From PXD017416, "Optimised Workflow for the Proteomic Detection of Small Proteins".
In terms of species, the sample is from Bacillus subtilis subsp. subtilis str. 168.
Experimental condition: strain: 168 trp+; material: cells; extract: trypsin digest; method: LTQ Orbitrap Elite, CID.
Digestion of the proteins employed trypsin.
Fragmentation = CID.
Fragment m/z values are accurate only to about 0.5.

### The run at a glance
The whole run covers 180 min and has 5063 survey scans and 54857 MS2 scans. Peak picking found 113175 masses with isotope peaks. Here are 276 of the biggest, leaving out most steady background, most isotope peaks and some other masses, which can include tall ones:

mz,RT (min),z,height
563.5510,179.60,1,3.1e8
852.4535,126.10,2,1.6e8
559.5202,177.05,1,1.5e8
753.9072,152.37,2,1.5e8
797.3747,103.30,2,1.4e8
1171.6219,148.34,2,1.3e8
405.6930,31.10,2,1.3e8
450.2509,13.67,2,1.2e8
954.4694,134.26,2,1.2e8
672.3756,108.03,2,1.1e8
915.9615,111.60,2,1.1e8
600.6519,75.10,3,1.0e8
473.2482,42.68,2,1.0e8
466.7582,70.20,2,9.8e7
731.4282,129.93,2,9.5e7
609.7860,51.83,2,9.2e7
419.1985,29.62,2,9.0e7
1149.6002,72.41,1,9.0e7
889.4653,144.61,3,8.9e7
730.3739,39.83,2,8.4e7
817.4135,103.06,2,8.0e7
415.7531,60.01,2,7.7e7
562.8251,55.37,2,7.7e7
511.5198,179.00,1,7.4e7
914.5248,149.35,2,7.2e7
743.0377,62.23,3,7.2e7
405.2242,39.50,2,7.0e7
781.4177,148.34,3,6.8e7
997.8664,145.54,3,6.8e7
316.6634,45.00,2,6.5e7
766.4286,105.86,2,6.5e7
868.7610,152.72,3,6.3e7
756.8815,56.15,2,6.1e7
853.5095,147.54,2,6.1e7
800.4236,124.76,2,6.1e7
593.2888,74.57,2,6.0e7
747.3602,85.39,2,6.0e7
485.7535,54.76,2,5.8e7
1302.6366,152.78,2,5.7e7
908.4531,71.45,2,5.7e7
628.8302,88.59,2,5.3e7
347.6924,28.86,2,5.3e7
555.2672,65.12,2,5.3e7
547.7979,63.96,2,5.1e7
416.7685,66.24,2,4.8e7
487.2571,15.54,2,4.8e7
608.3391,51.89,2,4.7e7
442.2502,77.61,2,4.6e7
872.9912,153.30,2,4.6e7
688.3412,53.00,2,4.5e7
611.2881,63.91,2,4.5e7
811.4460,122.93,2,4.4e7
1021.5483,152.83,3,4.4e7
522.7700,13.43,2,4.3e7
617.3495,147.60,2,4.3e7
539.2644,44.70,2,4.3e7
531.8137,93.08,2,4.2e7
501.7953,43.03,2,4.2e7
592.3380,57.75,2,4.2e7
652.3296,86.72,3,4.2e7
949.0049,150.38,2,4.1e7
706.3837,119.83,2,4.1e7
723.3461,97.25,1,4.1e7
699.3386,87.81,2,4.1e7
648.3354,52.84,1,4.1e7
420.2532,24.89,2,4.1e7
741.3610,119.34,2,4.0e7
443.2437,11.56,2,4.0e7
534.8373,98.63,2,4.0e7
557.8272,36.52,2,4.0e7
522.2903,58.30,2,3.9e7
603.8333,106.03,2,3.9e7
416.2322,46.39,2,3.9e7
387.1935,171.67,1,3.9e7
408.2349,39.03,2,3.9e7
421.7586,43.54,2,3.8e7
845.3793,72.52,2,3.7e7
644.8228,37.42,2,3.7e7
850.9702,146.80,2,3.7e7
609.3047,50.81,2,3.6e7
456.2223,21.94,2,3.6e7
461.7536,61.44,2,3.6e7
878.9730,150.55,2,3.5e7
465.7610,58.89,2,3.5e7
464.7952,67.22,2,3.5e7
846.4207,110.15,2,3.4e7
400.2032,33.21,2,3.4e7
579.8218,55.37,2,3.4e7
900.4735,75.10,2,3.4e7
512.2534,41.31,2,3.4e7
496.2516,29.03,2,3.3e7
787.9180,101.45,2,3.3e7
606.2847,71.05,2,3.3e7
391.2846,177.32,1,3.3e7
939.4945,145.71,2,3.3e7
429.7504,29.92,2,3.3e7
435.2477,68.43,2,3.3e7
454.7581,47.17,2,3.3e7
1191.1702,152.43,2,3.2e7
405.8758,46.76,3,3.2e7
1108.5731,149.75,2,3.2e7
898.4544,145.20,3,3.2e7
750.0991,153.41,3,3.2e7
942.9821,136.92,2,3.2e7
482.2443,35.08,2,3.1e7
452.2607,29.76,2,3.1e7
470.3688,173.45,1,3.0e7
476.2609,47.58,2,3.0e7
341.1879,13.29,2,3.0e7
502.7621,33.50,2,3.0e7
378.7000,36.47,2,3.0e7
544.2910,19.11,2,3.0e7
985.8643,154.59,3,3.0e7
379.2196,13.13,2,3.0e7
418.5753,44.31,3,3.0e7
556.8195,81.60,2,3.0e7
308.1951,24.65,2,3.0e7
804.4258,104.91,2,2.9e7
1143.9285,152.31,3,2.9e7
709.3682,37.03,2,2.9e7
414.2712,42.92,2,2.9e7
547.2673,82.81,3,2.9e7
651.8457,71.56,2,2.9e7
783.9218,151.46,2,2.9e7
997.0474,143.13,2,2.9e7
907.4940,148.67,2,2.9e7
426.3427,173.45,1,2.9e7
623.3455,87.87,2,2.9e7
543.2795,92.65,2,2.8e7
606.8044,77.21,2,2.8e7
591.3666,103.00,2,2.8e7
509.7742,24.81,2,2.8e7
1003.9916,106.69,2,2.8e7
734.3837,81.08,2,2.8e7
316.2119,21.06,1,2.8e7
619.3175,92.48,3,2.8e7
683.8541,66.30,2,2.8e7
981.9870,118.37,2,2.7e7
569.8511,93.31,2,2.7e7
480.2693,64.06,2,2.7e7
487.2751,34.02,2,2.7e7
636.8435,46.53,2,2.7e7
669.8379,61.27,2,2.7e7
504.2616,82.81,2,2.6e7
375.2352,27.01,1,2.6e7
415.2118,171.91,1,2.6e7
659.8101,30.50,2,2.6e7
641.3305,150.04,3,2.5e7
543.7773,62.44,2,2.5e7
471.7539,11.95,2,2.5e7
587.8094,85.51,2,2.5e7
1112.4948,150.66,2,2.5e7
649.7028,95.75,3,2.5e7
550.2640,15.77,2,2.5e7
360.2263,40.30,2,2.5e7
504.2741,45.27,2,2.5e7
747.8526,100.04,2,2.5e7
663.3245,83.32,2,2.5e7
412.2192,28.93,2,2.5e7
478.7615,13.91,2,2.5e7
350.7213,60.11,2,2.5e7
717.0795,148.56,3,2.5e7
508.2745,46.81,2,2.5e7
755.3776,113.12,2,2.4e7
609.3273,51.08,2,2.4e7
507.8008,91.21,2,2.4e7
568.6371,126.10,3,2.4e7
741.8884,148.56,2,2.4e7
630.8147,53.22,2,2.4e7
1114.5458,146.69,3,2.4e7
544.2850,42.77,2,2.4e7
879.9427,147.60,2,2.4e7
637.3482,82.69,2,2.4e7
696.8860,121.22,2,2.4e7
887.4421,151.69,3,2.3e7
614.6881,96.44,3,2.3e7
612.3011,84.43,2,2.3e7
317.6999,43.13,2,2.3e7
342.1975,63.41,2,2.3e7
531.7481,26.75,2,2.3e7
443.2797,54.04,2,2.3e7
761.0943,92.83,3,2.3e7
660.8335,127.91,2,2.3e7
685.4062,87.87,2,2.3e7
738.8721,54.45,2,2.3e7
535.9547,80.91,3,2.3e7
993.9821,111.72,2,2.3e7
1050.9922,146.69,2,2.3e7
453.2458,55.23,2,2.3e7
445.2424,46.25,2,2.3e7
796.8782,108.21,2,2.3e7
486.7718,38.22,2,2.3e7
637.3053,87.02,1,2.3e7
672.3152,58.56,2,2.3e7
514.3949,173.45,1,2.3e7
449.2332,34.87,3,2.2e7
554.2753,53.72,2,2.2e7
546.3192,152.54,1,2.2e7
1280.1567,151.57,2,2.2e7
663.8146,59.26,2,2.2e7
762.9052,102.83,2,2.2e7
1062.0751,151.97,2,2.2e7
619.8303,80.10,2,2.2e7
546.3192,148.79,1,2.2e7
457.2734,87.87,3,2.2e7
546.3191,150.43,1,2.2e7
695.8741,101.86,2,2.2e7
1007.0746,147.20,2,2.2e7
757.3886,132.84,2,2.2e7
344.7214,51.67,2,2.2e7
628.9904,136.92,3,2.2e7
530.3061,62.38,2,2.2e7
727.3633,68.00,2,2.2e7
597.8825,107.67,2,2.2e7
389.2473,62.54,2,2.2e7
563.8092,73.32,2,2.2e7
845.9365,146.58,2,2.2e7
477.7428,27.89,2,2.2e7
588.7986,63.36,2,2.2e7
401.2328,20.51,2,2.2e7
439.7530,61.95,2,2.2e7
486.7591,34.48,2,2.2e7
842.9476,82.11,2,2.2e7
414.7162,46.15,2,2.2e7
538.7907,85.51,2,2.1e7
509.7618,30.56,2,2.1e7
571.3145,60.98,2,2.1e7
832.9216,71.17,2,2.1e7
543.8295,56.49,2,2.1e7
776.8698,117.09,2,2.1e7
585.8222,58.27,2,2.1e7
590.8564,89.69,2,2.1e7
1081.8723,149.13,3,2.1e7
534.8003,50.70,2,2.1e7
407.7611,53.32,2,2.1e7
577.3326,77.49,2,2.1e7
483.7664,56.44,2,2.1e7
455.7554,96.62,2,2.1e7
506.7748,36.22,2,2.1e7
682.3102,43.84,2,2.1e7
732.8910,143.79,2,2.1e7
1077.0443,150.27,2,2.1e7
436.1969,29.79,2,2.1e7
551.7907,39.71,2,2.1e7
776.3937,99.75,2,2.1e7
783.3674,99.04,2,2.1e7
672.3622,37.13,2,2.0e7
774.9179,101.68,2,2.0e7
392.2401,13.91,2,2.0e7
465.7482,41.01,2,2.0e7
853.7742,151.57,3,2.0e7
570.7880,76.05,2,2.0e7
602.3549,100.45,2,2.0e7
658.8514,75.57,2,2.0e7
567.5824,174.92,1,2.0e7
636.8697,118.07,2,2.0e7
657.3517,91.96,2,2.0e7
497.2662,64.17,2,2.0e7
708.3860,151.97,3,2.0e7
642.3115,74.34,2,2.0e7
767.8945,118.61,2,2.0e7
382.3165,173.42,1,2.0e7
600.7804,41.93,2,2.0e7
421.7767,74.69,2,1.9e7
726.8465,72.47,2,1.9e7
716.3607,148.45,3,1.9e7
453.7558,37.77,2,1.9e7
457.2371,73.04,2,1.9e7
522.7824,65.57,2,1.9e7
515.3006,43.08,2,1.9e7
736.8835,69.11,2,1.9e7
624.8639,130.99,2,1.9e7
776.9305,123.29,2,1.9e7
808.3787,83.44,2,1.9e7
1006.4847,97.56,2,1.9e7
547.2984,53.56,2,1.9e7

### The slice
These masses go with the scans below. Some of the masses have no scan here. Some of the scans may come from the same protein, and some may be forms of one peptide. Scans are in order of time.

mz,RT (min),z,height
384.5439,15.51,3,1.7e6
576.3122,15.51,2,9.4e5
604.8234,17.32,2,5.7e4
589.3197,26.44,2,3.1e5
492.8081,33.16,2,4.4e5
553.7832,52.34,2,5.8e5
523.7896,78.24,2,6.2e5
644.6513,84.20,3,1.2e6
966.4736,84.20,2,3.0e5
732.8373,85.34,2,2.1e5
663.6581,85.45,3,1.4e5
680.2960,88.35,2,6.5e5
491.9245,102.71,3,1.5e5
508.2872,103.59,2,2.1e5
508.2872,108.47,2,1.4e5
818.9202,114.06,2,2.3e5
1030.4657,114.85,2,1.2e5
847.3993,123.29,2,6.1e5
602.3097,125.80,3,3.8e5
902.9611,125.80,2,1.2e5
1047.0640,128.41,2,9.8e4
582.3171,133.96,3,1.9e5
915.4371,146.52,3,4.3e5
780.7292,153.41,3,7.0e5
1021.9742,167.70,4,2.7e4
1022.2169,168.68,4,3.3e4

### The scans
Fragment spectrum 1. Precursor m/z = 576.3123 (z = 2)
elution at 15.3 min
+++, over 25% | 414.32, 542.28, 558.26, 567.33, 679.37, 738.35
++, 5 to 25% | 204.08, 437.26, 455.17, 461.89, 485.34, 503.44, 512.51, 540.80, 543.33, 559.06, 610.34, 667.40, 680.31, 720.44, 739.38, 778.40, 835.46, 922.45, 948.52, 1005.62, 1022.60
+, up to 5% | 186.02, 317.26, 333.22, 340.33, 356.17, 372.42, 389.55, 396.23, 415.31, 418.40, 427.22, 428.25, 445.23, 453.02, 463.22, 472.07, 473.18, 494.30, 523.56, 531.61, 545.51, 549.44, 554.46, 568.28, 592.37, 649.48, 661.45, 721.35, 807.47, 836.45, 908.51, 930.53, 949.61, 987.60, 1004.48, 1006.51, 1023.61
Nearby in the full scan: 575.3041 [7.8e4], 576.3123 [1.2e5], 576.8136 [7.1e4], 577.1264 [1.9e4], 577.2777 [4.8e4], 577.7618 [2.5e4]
Peaks accounted for: 204.08: y2, 414.32: y4, 485.34: y5, 542.28: y6, 679.37: y7, 778.40: y8, 922.45: y10, 461.89: y10++, 512.51: y11++, 540.80: y12++, 473.18: b6, 610.34: b7, 667.40: b8, 738.35: b9, 948.52: b11, 186.02: y2-H2O, 396.23: y4-H2O, 356.17: b5-H2O, 455.17: b6-H2O, 592.37: b7-H2O, 720.44: b9-H2O, 930.53: b11-H2O, 987.60: b12-H2O, 503.44: b12++ or y11-H2O++, 835.46: y9 or b10, 1005.62: b12 or y11-H2O, 567.33: p-H2O++, 415.31: y4 isotope, 543.33: y6 isotope, 680.31: y7 isotope, 721.35: b9-H2O isotope, 739.38: b9 isotope, 949.61: b11 isotope
Leading candidate: AGTSGVHGAPLGK
How sure: 99%
Source protein: Transketolase (tkt, P45694)

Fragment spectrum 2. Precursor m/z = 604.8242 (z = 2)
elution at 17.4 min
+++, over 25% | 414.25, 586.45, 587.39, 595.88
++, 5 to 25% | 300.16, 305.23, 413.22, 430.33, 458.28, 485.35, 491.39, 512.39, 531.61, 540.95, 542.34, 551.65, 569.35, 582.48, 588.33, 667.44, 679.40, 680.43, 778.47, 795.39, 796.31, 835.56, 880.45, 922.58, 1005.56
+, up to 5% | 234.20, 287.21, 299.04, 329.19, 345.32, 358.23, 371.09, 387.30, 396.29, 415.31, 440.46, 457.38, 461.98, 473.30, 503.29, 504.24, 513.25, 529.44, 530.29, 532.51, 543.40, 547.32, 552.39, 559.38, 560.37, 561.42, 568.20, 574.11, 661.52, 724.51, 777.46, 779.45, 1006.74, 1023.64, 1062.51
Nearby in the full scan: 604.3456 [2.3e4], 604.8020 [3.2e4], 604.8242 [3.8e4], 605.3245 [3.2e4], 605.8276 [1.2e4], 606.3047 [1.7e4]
Relative to scan 1, the neutral mass is about 57.02 Da heavier. Recurring here: scan 1's y4, y5, y6, y7, y8, y10 and y12++. Moved by the same mass: that scan's b6 to 530.29, b7 to 667.44, b8 to 724.51, b9 to 795.39, b11 to 1005.56.
Peaks accounted for: 414.25: y4, 485.35: y5, 542.34: y6, 679.40: y7, 778.47: y8, 835.56: y9, 922.58: y10, 1023.64: y11, 540.95: y12++, 287.21: b3, 530.29: b6, 667.44: b7, 724.51: b8, 795.39: b9, 1005.56: b11, 396.29: y4-H2O, 413.22: b5-H2O, 777.46: b9-H2O, 512.39: y11++ or b6-H2O, 595.88: p-H2O++, 415.31: y4 isotope, 543.40: y6 isotope, 680.43: y7 isotope, 796.31: b9 isotope, 1006.74: b11 isotope
Leading candidate: [Carbamidomethyl]-AGTSGVHGAPLGK
How sure: 65%
Source protein: Transketolase (tkt, P45694), if the peptide is right

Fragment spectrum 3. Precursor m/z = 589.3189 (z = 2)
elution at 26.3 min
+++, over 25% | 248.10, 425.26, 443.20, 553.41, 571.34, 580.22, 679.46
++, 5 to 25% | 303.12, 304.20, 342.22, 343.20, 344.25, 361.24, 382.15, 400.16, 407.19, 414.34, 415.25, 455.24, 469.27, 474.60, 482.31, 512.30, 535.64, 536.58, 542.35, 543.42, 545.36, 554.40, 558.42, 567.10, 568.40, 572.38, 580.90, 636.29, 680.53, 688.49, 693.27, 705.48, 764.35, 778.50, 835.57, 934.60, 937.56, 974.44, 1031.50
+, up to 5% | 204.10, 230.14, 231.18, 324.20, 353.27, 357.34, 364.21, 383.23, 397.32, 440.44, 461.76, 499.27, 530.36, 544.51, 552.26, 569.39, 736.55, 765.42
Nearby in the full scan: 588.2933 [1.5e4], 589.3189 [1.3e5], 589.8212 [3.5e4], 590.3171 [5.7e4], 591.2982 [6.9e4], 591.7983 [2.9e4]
Against scan 1, the neutral mass is about 26.01 Da heavier. The peaks in common include that scan's y2, y4, y6, y7, y8, y10++ and y11++. Moved by the same mass: scan 1's b6 to 499.27, b7 to 636.29, b8 to 693.27, b9 to 764.35, b11 to 974.44.
Peaks accounted for: 204.10: y2, 414.34: y4, 542.35: y6, 679.46: y7, 778.50: y8, 835.57: y9, 461.76: y10++, 512.30: y11++, 343.20: b4, 400.16: b5, 499.27: b6, 636.29: b7, 693.27: b8, 764.35: b9, 974.44: b11, 1031.50: b12, 397.32: y4-NH3, 382.15: b5-H2O, 580.22: p-H2O++, 383.23: b5-H2O isotope, 543.42: y6 isotope, 680.53: y7 isotope, 765.42: b9 isotope
Leading candidate: [Delta:H(2)C(2)]-AGTSGVHGAPLGK
How sure: 65%
Source protein: Transketolase (tkt, P45694), if the peptide is right

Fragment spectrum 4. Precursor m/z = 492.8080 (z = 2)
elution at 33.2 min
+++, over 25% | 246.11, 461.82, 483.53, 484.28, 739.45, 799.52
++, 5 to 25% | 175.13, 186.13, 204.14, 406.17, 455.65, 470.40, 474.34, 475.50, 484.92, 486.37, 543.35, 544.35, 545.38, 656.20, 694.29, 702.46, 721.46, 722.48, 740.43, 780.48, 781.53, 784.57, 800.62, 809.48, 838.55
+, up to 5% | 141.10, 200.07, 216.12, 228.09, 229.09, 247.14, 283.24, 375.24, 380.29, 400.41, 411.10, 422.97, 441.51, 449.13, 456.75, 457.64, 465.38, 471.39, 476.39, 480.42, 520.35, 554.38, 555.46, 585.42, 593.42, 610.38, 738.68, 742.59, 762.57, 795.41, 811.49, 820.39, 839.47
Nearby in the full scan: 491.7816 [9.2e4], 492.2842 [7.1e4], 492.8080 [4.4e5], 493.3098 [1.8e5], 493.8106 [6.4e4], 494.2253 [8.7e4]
Peaks accounted for: 246.11: y2, 375.24: y3, 702.46: y6, 799.52: y7, 186.13: b1, 283.24: b2, 610.38: b5, 739.45: b6, 838.55: b7, 470.40: y4-H2O, 781.53: y7-H2O, 593.42: b5-NH3, 721.46: b6-H2O, 484.28: p-H2O++, 740.43: b6 isotope, 800.62: y7 isotope, 839.47: b7 isotope
Leading candidate: [Carbamidomethyl]-KPTLIEVK
How sure: 85%
Could also be: K[Carbamidomethyl]PTLIEVK - 5%
The fragments leave the site open.
Source protein: Transketolase (tkt, P45694)

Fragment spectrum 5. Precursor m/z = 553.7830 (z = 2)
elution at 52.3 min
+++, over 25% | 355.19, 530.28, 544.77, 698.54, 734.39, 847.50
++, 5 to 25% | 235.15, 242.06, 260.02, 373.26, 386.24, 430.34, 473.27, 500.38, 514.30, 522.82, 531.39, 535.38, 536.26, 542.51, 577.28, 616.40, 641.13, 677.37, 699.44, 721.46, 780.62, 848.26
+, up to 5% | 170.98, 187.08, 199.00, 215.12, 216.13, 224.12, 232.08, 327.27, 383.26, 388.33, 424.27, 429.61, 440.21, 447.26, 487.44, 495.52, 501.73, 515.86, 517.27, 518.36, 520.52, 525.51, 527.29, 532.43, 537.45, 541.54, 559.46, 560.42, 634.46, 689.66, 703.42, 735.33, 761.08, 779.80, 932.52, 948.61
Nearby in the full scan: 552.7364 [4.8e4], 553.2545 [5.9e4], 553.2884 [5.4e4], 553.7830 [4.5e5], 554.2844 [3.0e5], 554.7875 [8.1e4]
Peaks accounted for: 386.24: y3, 473.27: y4, 530.28: y5, 677.37: y6, 734.39: y7, 847.50: y8, 424.27: y8++, 948.61: y9, 260.02: b2, 373.26: b3, 430.34: b4, 577.28: b5, 634.46: b6, 721.46: b7, 932.52: b9, 242.06: b2-H2O, 355.19: b3-H2O, 616.40: b6-H2O, 703.42: b7-H2O, 232.08: a2, 544.77: p-H2O++, 531.39: y5 isotope, 735.33: y7 isotope
Leading candidate: [Carbamidomethyl]-TTIGFGSPNR
How sure: 80%
Source protein: Transketolase (tkt, P45694), if the peptide is right

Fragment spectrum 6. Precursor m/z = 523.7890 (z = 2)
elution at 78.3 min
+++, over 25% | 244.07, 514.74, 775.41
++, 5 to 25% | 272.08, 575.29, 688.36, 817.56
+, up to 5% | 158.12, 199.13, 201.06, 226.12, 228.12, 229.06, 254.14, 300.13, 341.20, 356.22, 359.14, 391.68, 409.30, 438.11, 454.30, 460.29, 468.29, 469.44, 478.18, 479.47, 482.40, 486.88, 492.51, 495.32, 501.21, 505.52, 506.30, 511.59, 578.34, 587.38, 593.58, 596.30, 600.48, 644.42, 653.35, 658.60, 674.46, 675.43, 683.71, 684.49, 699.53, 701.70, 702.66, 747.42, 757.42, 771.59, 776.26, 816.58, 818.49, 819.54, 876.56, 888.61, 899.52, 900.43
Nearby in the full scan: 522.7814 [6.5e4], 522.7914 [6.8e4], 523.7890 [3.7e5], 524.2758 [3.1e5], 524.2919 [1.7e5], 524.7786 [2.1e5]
Peaks accounted for: 460.29: y4, 575.29: y5, 688.36: y6, 775.41: y7, 888.61: y8, 272.08: b2, 359.14: b3, 454.30: b4-H2O, 244.07: a2, 514.74: p-H2O++, 776.26: y7 isotope
Leading candidate: [Carbamidomethyl]-TLSIDAIEK
How sure: 70%
Source protein: Transketolase (tkt, P45694), if the peptide is right

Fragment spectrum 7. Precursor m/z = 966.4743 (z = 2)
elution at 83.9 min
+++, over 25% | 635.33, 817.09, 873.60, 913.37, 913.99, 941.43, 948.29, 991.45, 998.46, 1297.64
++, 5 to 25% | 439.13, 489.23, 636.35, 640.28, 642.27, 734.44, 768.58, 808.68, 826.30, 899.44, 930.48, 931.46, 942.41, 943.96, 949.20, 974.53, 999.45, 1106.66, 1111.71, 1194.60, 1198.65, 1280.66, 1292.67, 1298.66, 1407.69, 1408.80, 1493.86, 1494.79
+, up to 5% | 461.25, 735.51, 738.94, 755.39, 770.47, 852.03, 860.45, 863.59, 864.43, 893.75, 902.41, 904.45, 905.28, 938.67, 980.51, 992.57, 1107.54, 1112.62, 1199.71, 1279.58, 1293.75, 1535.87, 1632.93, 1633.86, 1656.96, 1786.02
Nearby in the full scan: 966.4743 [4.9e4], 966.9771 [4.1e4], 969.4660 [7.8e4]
Peaks accounted for: 439.13: y3, 635.33: y5, 734.44: y6, 863.59: y7, 991.45: y8, 1106.66: y9, 1292.67: y10, 1407.69: y11, 1535.87: y12, 768.58: y12++, 1632.93: y13, 817.09: y13++, 873.60: y14++, 640.28: b6, 826.30: b7, 941.43: b8, 1198.65: b10, 1297.64: b11, 1493.86: b13, 1656.96: b14, 1786.02: b15, 974.53: y8-NH3, 1279.58: b11-H2O, 1280.66: b11-NH3, 636.35: y5 isotope, 735.51: y6 isotope, 942.41: b8 isotope, 992.57: y8 isotope, 1107.54: y9 isotope, 1199.71: b10 isotope, 1293.75: y10 isotope, 1298.66: b11 isotope, 1408.80: y11 isotope, 1494.79: b13 isotope
Leading candidate: GELPKDWDQEVPVYEK
How sure: 99%
Source protein: Transketolase (tkt, P45694)

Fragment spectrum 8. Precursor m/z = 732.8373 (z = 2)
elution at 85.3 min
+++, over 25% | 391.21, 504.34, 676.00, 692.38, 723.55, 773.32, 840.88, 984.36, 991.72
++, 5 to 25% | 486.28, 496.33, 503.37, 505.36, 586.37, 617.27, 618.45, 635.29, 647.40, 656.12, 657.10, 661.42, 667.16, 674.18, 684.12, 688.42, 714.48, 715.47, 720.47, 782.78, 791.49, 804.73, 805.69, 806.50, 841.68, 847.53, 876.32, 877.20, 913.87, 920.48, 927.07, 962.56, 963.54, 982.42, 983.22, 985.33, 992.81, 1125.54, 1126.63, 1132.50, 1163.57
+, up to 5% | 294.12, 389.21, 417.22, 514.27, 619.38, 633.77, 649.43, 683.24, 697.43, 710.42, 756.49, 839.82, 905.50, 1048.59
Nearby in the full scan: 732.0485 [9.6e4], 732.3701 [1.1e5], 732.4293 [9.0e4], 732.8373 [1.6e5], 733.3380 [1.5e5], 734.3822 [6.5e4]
Peaks accounted for: 496.33: y3, 692.38: y5, 791.49: y6, 920.48: y7, 1048.59: y8, 1163.57: y9, 417.22: b3, 674.18: b5, 773.32: b6, 1132.50: b9, 389.21: a3
Leading candidate: DWDQEVPVYE[Carbamidomethyl]K
How sure: 70%
Could also be: DWDQEVPVYEK[Carbamidomethyl] - 5%
The fragments leave the site open.
Source protein: Transketolase (tkt, P45694), if the peptide is right

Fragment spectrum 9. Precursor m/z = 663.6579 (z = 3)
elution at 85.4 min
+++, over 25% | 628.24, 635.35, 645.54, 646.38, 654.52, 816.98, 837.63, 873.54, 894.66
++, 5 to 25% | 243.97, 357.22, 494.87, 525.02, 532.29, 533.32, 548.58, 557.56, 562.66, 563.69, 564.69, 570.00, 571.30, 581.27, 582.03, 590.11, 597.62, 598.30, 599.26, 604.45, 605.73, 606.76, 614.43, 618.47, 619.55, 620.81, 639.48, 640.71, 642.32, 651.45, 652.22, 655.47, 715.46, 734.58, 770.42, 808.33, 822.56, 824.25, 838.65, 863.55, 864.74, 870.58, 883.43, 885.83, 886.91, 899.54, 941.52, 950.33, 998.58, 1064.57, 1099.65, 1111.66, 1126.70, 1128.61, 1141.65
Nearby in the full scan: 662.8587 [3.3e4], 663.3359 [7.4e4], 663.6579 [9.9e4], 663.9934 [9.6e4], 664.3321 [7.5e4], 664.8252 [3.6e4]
Compared with scan 7, the neutral mass is about 57.02 Da heavier. The peaks in common include that scan's y5, y6, y7, y13++ and y14++. Moved by the same mass: that scan's b7 to 883.43, b8 to 998.58.
Peaks accounted for: 635.35: y5, 734.58: y6, 863.55: y7, 816.98: y13++, 873.54: y14++, 243.97: b2, 357.22: b3, 883.43: b7, 998.58: b8, 1126.70: b9, 563.69: b9++, 628.24: b10++, 619.55: b10-H2O++
Leading candidate: [Carbamidomethyl]-GELPKDWDQEVPVYEK
How sure: 65%
Could also be: GE[Carbamidomethyl]LPKDWDQEVPVYEK - 5%
The fragments leave the site open.
Source protein: Transketolase (tkt, P45694), if the peptide is right

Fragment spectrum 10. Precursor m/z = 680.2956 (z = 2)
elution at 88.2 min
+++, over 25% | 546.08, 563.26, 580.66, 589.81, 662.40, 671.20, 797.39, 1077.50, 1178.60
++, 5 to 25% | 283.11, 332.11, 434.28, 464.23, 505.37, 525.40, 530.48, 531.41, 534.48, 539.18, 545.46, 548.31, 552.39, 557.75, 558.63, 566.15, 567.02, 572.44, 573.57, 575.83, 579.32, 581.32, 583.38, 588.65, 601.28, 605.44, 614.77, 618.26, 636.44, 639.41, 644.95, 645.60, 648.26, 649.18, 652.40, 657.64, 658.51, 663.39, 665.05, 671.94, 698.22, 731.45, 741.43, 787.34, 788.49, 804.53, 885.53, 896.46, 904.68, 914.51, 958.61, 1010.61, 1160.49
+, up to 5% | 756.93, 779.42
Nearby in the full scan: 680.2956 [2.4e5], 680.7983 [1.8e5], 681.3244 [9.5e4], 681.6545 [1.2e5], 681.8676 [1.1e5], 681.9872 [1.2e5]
Peaks accounted for: 283.11: y2, 583.38: y4, 698.22: y5, 797.39: y6, 896.46: y7, 1010.61: y8, 579.32: y9++, 464.23: b4, 563.26: b5, 662.40: b6, 914.51: b8, 1077.50: b9, 1178.60: b10, 589.81: b10++, 779.42: y6-H2O, 332.11: b3-H2O, 1160.49: b10-H2O, 671.20: p-H2O++, 663.39: b6 isotope
Leading candidate: DSFNVVDHYTY
How sure: 99%
Source protein: Transketolase (tkt, P45694)

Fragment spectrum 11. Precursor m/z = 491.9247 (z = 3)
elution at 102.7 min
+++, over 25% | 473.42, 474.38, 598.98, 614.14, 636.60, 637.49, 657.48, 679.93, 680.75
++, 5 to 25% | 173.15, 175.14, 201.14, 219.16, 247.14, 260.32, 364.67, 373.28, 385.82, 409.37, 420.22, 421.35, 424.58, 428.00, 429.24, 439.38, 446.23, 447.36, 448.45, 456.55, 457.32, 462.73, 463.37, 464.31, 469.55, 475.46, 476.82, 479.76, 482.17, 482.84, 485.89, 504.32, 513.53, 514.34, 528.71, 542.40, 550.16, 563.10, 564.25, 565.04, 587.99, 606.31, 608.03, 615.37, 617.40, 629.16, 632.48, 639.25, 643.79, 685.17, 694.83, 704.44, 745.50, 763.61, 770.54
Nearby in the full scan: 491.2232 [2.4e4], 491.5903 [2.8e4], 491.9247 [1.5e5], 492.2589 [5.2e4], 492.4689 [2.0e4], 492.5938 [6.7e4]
Peaks accounted for: 260.32: y2, 504.32: y4, 617.40: y5, 704.44: y6, 409.37: y7++, 542.40: b5, 657.48: b6, 770.54: b7, 385.82: b7++, 429.24: b8++, 608.03: b11++, 598.98: b11-H2O++
Leading candidate: HLSGFDLSIEDLK
How sure: 99%
Source protein: Transketolase (tkt, P45694)

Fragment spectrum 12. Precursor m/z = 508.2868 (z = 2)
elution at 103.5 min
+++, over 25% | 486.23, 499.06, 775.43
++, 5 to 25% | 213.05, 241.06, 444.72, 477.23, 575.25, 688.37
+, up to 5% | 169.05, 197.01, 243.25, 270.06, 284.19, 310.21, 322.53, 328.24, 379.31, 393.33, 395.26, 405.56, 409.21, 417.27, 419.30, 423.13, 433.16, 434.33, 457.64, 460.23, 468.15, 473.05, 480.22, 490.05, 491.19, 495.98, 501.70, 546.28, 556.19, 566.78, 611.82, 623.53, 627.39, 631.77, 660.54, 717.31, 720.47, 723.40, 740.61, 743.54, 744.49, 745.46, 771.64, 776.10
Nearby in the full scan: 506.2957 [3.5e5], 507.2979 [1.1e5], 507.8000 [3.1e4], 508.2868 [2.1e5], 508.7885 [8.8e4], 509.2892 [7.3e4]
Peaks accounted for: 460.23: y4, 575.25: y5, 688.37: y6, 775.43: y7, 444.72: y8++, 241.06: b2, 328.24: b3, 213.05: a2, 499.06: p-H2O++
Leading candidate: [Delta:H(2)C(2)]-TLSIDAIEK
How sure: 65%
Source protein: Transketolase (tkt, P45694), if the peptide is right

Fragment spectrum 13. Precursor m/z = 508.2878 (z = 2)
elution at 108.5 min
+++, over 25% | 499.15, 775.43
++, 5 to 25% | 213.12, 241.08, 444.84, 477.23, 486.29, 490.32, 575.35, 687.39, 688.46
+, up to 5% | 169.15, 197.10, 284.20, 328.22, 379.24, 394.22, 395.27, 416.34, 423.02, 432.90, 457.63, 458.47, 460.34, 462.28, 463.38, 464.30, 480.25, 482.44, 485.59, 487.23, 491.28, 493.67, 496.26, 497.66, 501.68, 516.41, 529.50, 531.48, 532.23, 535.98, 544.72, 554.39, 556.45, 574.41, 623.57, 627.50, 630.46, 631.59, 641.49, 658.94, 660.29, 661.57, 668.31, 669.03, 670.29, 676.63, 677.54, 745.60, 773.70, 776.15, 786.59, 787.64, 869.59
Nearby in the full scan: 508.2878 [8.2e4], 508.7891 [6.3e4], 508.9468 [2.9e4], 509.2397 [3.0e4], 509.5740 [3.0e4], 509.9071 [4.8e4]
Peaks accounted for: 460.34: y4, 575.35: y5, 688.46: y6, 775.43: y7, 444.84: y8++, 241.08: b2, 328.22: b3, 556.45: b5, 869.59: b8, 213.12: a2, 499.15: p-H2O++
Leading candidate: [Delta:H(2)C(2)]-TLSIDAIEK
How sure: 65%
Source protein: Transketolase (tkt, P45694), if the peptide is right

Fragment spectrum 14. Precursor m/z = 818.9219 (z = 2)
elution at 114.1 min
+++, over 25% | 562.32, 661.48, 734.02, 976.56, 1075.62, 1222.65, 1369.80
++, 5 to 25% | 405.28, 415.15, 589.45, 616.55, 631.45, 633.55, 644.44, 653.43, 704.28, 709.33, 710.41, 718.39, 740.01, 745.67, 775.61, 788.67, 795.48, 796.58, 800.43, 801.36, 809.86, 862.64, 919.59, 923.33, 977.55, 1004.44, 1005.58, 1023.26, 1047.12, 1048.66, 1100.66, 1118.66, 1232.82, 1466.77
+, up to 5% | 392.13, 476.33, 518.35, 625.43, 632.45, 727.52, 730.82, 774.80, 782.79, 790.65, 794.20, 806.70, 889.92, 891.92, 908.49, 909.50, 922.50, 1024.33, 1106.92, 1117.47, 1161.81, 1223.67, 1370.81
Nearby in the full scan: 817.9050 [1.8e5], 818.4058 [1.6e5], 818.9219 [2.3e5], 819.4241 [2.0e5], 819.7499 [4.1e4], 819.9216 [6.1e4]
Peaks accounted for: 405.28: y4, 476.33: y5, 589.45: y6, 704.28: y7, 919.59: y10, 976.56: y11, 1075.62: y12, 1222.65: y13, 1369.80: y14, 1466.77: y15, 734.02: y15++, 415.15: b3, 562.32: b4, 661.48: b5, 718.39: b6, 1048.66: b10, 1161.81: b11, 1232.82: b12, 633.55: a5, 775.61: b7 or y8, 862.64: b8 or y9, 809.86: p-H2O++, 977.55: y11 isotope, 1223.67: y13 isotope, 1370.81: y14 isotope
Leading candidate: [Carbamidomethyl]-IPFFVGGSADLAGSNK
How sure: 85%
Source protein: Transketolase (tkt, P45694)

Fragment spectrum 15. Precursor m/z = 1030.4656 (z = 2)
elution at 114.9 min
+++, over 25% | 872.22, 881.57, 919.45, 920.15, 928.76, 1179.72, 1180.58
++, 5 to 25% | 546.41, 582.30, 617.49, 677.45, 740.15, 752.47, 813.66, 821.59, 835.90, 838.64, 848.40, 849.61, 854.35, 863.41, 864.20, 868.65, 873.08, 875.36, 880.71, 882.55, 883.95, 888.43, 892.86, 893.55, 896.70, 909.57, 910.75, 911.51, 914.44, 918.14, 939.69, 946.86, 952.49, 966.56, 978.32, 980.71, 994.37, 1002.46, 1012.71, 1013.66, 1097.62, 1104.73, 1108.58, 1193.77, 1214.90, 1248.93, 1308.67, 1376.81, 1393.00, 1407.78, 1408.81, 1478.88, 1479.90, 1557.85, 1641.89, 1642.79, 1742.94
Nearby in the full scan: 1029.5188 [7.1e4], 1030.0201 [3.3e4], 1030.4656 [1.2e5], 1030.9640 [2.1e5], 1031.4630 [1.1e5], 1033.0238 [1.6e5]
Peaks accounted for: 582.30: y4, 881.57: y7, 1308.67: y12, 752.47: b8, 849.61: b9, 980.71: b10, 1108.58: b12, 1179.72: b13, 1407.78: b15, 1478.88: b16, 1641.89: b17, 1742.94: b18, 872.22: b18++, 928.76: b19++, 1193.77: y11-H2O, 546.41: b6-H2O, 821.59: a9 or b17++, 882.55: y7 isotope, 1180.58: b13 isotope, 1408.81: b15 isotope, 1479.90: b16 isotope, 1642.79: b17 isotope
Leading candidate: ANSGHPGMPMGAAPMAYTLW
How sure: 99%
Source protein: Transketolase (tkt, P45694)

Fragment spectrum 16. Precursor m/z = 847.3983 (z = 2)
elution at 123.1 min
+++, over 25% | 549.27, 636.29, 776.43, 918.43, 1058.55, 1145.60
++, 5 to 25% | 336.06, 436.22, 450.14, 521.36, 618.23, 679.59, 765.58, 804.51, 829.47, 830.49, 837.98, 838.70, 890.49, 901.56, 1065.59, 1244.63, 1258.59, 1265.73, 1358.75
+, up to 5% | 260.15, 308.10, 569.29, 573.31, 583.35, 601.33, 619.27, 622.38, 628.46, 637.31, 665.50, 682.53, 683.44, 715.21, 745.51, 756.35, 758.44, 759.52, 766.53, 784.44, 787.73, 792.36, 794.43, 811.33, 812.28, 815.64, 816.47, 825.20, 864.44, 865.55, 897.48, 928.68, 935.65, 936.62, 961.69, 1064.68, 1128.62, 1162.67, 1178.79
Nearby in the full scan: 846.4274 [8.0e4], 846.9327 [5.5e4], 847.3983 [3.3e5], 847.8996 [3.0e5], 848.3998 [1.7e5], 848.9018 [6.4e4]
Peaks accounted for: 436.22: y3, 622.38: y4, 776.43: y6, 890.49: y7, 1058.55: y9, 1145.60: y10, 573.31: y10++, 1244.63: y11, 1358.75: y12, 745.51: y13++, 336.06: b2, 450.14: b3, 549.27: b4, 636.29: b5, 804.51: b7, 918.43: b8, 1258.59: b11, 758.44: y6-H2O, 1128.62: y10-NH3, 618.23: b5-H2O, 308.10: a2, 521.36: a4, 637.31: b5 isotope
Leading candidate: [Carbamidomethyl]-FMNVSPANPGWFNR
How sure: 75%
Source protein: Transketolase (tkt, P45694), if the peptide is right

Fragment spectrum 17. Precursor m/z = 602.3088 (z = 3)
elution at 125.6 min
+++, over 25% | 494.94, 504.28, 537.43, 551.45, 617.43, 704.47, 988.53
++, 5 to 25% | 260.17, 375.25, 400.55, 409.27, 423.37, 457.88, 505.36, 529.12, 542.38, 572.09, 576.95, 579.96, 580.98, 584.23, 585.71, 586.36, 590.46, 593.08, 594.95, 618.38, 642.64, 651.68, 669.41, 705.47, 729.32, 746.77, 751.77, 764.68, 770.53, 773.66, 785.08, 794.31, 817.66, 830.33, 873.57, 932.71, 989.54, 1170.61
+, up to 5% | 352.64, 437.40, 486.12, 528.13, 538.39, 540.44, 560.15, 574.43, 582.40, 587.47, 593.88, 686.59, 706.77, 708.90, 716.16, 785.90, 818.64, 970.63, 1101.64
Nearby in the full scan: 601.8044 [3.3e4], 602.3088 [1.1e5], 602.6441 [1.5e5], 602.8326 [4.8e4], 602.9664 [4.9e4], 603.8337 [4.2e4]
Against scan 11, this peptide measures about 331.15 Da heavier. Recurring here: that scan's y2, y4, y5 and y6. Moved by the same mass, divided by the ion's charge: scan 11's b5 to 873.57 (b8 here), b6 to 988.53 (b9 here), b7 to 1101.64 (b10 here), b7++ to 551.45 (b10++ here), b8++ to 594.95 (b11++ here).
Peaks accounted for: 260.17: y2, 375.25: y3, 504.28: y4, 617.43: y5, 704.47: y6, 817.66: y7, 932.71: y8, 540.44: y9++, 794.31: y14++, 582.40: b5, 669.41: b6, 873.57: b8, 437.40: b8++, 988.53: b9, 494.94: b9++, 1101.64: b10, 551.45: b10++, 594.95: b11++, 716.16: b13++, 773.66: b14++, 785.08: y14-H2O++, 542.38: b10-H2O++, 1170.61: b11-H2O, 642.64: b12-H2O++, 764.68: b14-H2O++, 505.36: y4 isotope, 618.38: y5 isotope, 705.47: y6 isotope, 818.64: y7 isotope, 989.54: b9 isotope
Leading candidate: SMLHLSGFDLSIEDLK
How sure: 99%
Source protein: Transketolase (tkt, P45694)

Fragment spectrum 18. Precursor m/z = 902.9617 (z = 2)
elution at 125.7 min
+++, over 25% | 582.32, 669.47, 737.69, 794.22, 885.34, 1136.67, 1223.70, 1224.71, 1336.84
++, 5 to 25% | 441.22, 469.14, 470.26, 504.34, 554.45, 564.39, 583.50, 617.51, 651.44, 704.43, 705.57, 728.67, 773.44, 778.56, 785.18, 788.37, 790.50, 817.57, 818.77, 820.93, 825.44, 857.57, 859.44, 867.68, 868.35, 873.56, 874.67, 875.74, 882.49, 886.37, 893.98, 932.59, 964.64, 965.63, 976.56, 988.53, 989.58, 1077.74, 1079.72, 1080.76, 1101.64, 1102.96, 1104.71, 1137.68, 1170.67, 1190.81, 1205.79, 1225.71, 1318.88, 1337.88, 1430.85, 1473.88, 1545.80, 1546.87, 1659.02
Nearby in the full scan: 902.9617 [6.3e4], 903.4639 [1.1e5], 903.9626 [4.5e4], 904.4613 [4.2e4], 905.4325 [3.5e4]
Same neutral mass as scan 17, in a different charge state and at about the same time. Shared peaks include scan 17's b10, b14++, y4, y5, y6, y7, y8 and y14++.
Peaks accounted for: 504.34: y4, 617.51: y5, 704.43: y6, 817.57: y7, 932.59: y8, 1079.72: y9, 1136.67: y10, 1223.70: y11, 1336.84: y12, 1473.88: y13, 737.69: y13++, 794.22: y14++, 859.44: y15++, 582.32: b5, 669.47: b6, 873.56: b8, 988.53: b9, 1101.64: b10, 1430.85: b13, 1545.80: b14, 773.44: b14++, 1659.02: b15, 1205.79: y11-H2O, 1318.88: y12-H2O, 728.67: y13-H2O++, 785.18: y14-H2O++, 564.39: b5-H2O, 651.44: b6-H2O, 1170.67: b11-H2O, 441.22: a4, 554.45: a5, 893.98: p-H2O++, 583.50: b5 isotope, 705.57: y6 isotope, 818.77: y7 isotope, 874.67: b8 isotope, 989.58: b9 isotope, 1137.68: y10 isotope, 1224.71: y11 isotope, 1337.88: y12 isotope, 1546.87: b14 isotope
Leading candidate: SMLHLSGFDLSIEDLK
How sure: 99%
Source protein: Transketolase (tkt, P45694)

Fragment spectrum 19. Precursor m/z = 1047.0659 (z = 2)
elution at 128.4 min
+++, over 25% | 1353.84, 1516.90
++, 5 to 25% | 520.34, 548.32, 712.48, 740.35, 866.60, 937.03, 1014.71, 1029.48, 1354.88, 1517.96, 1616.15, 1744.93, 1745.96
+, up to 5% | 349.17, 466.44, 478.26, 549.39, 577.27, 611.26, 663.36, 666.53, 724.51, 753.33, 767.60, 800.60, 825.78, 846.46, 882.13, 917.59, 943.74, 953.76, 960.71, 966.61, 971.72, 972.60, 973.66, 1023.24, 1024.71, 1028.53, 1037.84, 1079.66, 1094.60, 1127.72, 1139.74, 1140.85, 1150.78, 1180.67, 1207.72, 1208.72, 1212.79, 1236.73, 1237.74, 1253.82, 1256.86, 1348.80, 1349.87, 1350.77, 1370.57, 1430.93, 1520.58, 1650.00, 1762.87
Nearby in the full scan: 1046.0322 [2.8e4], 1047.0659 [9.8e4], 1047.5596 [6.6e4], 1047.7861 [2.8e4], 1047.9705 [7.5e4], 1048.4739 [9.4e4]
Peaks accounted for: 943.74: y8, 1014.71: y9, 1127.72: y10, 1256.86: y11, 1353.84: y12, 1516.90: y13, 1616.15: y14, 349.17: b2, 478.26: b3, 577.27: b4, 740.35: b5, 966.61: b7, 1079.66: b8, 1150.78: b9, 1650.00: b13, 1762.87: b14, 712.48: a5, 1744.93: y15 or b14-H2O, 1354.88: y12 isotope, 1517.96: y13 isotope
Leading candidate: [Carbamidomethyl]-YKEVYPELAEQLELAIK
How sure: 85%
Source protein: Transketolase (tkt, P45694)

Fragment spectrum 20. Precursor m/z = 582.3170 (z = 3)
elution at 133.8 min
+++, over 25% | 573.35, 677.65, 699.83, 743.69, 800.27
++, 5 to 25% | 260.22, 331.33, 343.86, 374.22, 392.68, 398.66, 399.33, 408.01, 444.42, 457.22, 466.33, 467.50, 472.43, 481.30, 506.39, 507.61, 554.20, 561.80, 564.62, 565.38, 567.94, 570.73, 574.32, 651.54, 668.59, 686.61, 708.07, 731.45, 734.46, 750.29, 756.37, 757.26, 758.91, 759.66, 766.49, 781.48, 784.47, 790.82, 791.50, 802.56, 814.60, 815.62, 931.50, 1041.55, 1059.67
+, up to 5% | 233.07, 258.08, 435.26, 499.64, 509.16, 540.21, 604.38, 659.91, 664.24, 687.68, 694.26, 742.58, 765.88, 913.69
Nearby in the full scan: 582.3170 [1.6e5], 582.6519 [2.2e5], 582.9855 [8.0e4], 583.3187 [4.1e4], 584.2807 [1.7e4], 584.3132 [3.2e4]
Peaks accounted for: 260.22: y2, 331.33: y3, 444.42: y4, 573.35: y5, 686.61: y6, 343.86: y6++, 814.60: y7, 408.01: y7++, 472.43: y8++, 564.62: y10++, 677.65: y12++, 758.91: y13++, 731.45: b6, 802.56: b7, 931.50: b8, 466.33: b8++, 1059.67: b9, 651.54: b11++, 708.07: b12++, 743.69: b13++, 800.27: b14++, 374.22: b3-H2O, 784.47: b7-H2O, 1041.55: b9-H2O, 734.46: b13-H2O++, 668.59: y12-H2O++ or y6-H2O, 574.32: y5 isotope, 687.68: y6 isotope, 815.62: y7 isotope
Leading candidate: EVYPELAEQLELAIK
How sure: 99%
Source protein: Transketolase (tkt, P45694)

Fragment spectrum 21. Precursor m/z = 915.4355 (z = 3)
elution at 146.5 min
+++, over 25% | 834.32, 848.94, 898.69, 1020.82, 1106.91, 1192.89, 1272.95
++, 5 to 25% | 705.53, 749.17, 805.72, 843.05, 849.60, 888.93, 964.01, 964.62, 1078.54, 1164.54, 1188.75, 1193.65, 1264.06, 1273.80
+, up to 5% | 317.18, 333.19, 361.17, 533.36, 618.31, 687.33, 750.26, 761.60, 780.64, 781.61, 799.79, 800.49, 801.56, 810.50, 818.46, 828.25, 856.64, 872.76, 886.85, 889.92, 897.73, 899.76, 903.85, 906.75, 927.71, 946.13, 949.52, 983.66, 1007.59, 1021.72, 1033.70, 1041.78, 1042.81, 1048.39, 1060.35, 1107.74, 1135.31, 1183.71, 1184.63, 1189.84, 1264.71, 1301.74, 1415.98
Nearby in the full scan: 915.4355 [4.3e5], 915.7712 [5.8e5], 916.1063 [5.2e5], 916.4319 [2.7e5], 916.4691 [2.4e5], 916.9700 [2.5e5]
Peaks accounted for: 780.64: y7, 964.62: y9, 749.17: y15++, 805.72: y16++, 834.32: y17++, 898.69: y18++, 964.01: y19++, 1020.82: y20++, 1106.91: y22++, 1164.54: y23++, 1192.89: y24++, 1272.95: y25++, 848.94: y25+++, 361.17: b3, 533.36: b5, 818.46: b8, 949.52: b9, 1078.54: b10, 1033.70: y10-H2O, 843.05: y25-H2O+++, 687.33: b7-H2O, 800.49: b8-H2O, 333.19: a3, 781.61: y7 isotope
Leading candidate: SIC[Carbamidomethyl]GDGDLMEGISSEAASLAGHLQLGR
How sure: 99%
Source protein: Transketolase (tkt, P45694)

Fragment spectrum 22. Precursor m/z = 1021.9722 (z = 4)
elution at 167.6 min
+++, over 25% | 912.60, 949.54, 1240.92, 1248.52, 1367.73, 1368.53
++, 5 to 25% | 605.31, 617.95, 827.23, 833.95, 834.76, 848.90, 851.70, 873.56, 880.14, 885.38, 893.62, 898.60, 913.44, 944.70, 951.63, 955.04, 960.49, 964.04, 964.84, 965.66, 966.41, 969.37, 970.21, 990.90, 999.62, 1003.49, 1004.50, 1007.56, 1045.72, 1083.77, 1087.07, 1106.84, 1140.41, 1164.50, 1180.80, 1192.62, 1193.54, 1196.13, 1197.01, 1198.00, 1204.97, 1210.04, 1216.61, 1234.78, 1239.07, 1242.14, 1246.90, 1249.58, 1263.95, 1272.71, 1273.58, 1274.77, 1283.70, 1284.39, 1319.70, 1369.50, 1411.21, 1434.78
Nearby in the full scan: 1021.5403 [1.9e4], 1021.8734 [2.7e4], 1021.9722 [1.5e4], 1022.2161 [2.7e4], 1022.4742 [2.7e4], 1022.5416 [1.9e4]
Relative to scan 21, this peptide measures about 1340.58 Da heavier. Shared peaks include scan 21's y17++, y22++, y23++, y24++ and y25++.
Peaks accounted for: 833.95: y17++, 1106.84: y22++, 1164.50: y23++, 1192.62: y24++, 1272.71: y25++, 1003.49: y29+++, 1210.04: b21++, 1204.97: b34+++, 955.04: y19-H2O++
Leading candidate: DSFNVVDHYTYSIC[Carbamidomethyl]GDGDLMEGISSEAASLAGHLQLGR
How sure: 90%
Source protein: Transketolase (tkt, P45694)

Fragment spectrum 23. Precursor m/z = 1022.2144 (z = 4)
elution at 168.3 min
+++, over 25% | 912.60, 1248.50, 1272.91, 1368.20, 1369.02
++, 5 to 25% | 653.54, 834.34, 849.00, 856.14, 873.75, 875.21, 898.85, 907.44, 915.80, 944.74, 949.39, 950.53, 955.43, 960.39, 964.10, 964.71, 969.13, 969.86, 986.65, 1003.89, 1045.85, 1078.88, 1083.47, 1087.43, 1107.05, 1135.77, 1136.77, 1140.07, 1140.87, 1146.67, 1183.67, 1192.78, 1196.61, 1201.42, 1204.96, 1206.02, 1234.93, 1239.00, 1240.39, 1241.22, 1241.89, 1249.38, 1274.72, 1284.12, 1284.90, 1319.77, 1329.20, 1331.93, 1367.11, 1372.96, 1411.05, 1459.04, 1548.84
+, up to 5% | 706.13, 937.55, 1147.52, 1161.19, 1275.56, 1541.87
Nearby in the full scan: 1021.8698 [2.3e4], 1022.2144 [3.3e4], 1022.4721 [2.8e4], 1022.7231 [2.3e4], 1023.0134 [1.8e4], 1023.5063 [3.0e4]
Peaks accounted for: 964.71: y9, 964.10: y19++, 1107.05: y22++, 1192.78: y24++, 1272.91: y25++, 849.00: y25+++, 1329.20: y26++, 969.86: y28+++, 1239.00: b22++
Leading candidate: DSFN[Deamidated]VVDHYTYSIC[Carbamidomethyl]GDGDLMEGISSEAASLAGHLQLGR
How sure: 40%
Could also be: DSFNVVDHYTYSIC[Carbamidomethyl]GDGDLMEGISSEAASLAGHLQ[Deamidated]LGR - 20%; DSFNVVDHYTYSIC[Carbamidomethyl]GDGDLMEGISSEAASLAGHLQLGR selected as M+1 - 5%
Source protein: Transketolase (tkt, P45694), if the peptide is right

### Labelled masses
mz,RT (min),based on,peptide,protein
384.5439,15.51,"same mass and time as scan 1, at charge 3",AGTSGVHGAPLGK,tkt
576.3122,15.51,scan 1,AGTSGVHGAPLGK,tkt
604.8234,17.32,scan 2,[Carbamidomethyl]-AGTSGVHGAPLGK (uncertain),"tkt, if the peptide is right"
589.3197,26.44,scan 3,[Delta:H(2)C(2)]-AGTSGVHGAPLGK (uncertain),"tkt, if the peptide is right"
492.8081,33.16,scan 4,[Carbamidomethyl]-KPTLIEVK (site uncertain),tkt
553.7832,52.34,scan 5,[Carbamidomethyl]-TTIGFGSPNR (uncertain),"tkt, if the peptide is right"
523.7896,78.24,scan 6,[Carbamidomethyl]-TLSIDAIEK (uncertain),"tkt, if the peptide is right"
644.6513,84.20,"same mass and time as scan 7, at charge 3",GELPKDWDQEVPVYEK,tkt
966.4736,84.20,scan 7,GELPKDWDQEVPVYEK,tkt
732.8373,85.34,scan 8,DWDQEVPVYE[Carbamidomethyl]K (uncertain),"tkt, if the peptide is right"
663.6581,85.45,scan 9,[Carbamidomethyl]-GELPKDWDQEVPVYEK (uncertain),"tkt, if the peptide is right"
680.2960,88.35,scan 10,DSFNVVDHYTY,tkt
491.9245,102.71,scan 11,HLSGFDLSIEDLK,tkt
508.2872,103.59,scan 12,[Delta:H(2)C(2)]-TLSIDAIEK (uncertain),"tkt, if the peptide is right"
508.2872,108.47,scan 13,[Delta:H(2)C(2)]-TLSIDAIEK (uncertain),"tkt, if the peptide is right"
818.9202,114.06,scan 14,[Carbamidomethyl]-IPFFVGGSADLAGSNK,tkt
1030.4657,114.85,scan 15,ANSGHPGMPMGAAPMAYTLW,tkt
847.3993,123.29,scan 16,[Carbamidomethyl]-FMNVSPANPGWFNR (uncertain),"tkt, if the peptide is right"
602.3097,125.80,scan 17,SMLHLSGFDLSIEDLK,tkt
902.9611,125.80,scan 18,SMLHLSGFDLSIEDLK,tkt
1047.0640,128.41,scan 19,[Carbamidomethyl]-YKEVYPELAEQLELAIK,tkt
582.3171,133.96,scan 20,EVYPELAEQLELAIK,tkt
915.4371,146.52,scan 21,SIC[Carbamidomethyl]GDGDLMEGISSEAASLAGHLQLGR,tkt
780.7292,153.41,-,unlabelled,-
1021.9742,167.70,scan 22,DSFNVVDHYTYSIC[Carbamidomethyl]GDGDLMEGISSEAASLAGHLQLGR,tkt
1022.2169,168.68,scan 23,DSFN[Deamidated]VVDHYTYSIC[Carbamidomethyl]GDGDLMEGISSEAASLAGHLQLGR (only a guess),"tkt, if the peptide is right"

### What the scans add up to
- Scans 1, 4, 7, 10, 11, 14, 15, 17, 18, 19, 20, 21 and 22: 12 peptides of Transketolase (tkt, P45694). These scans cover residues 23-42, 74-89, 141-178, 238-245, 256-268, 318-350 and 371-386 of its 667 residues. Scans 2, 3, 5, 6, 8, 9, 12, 13, 16 and 23 may belong here too.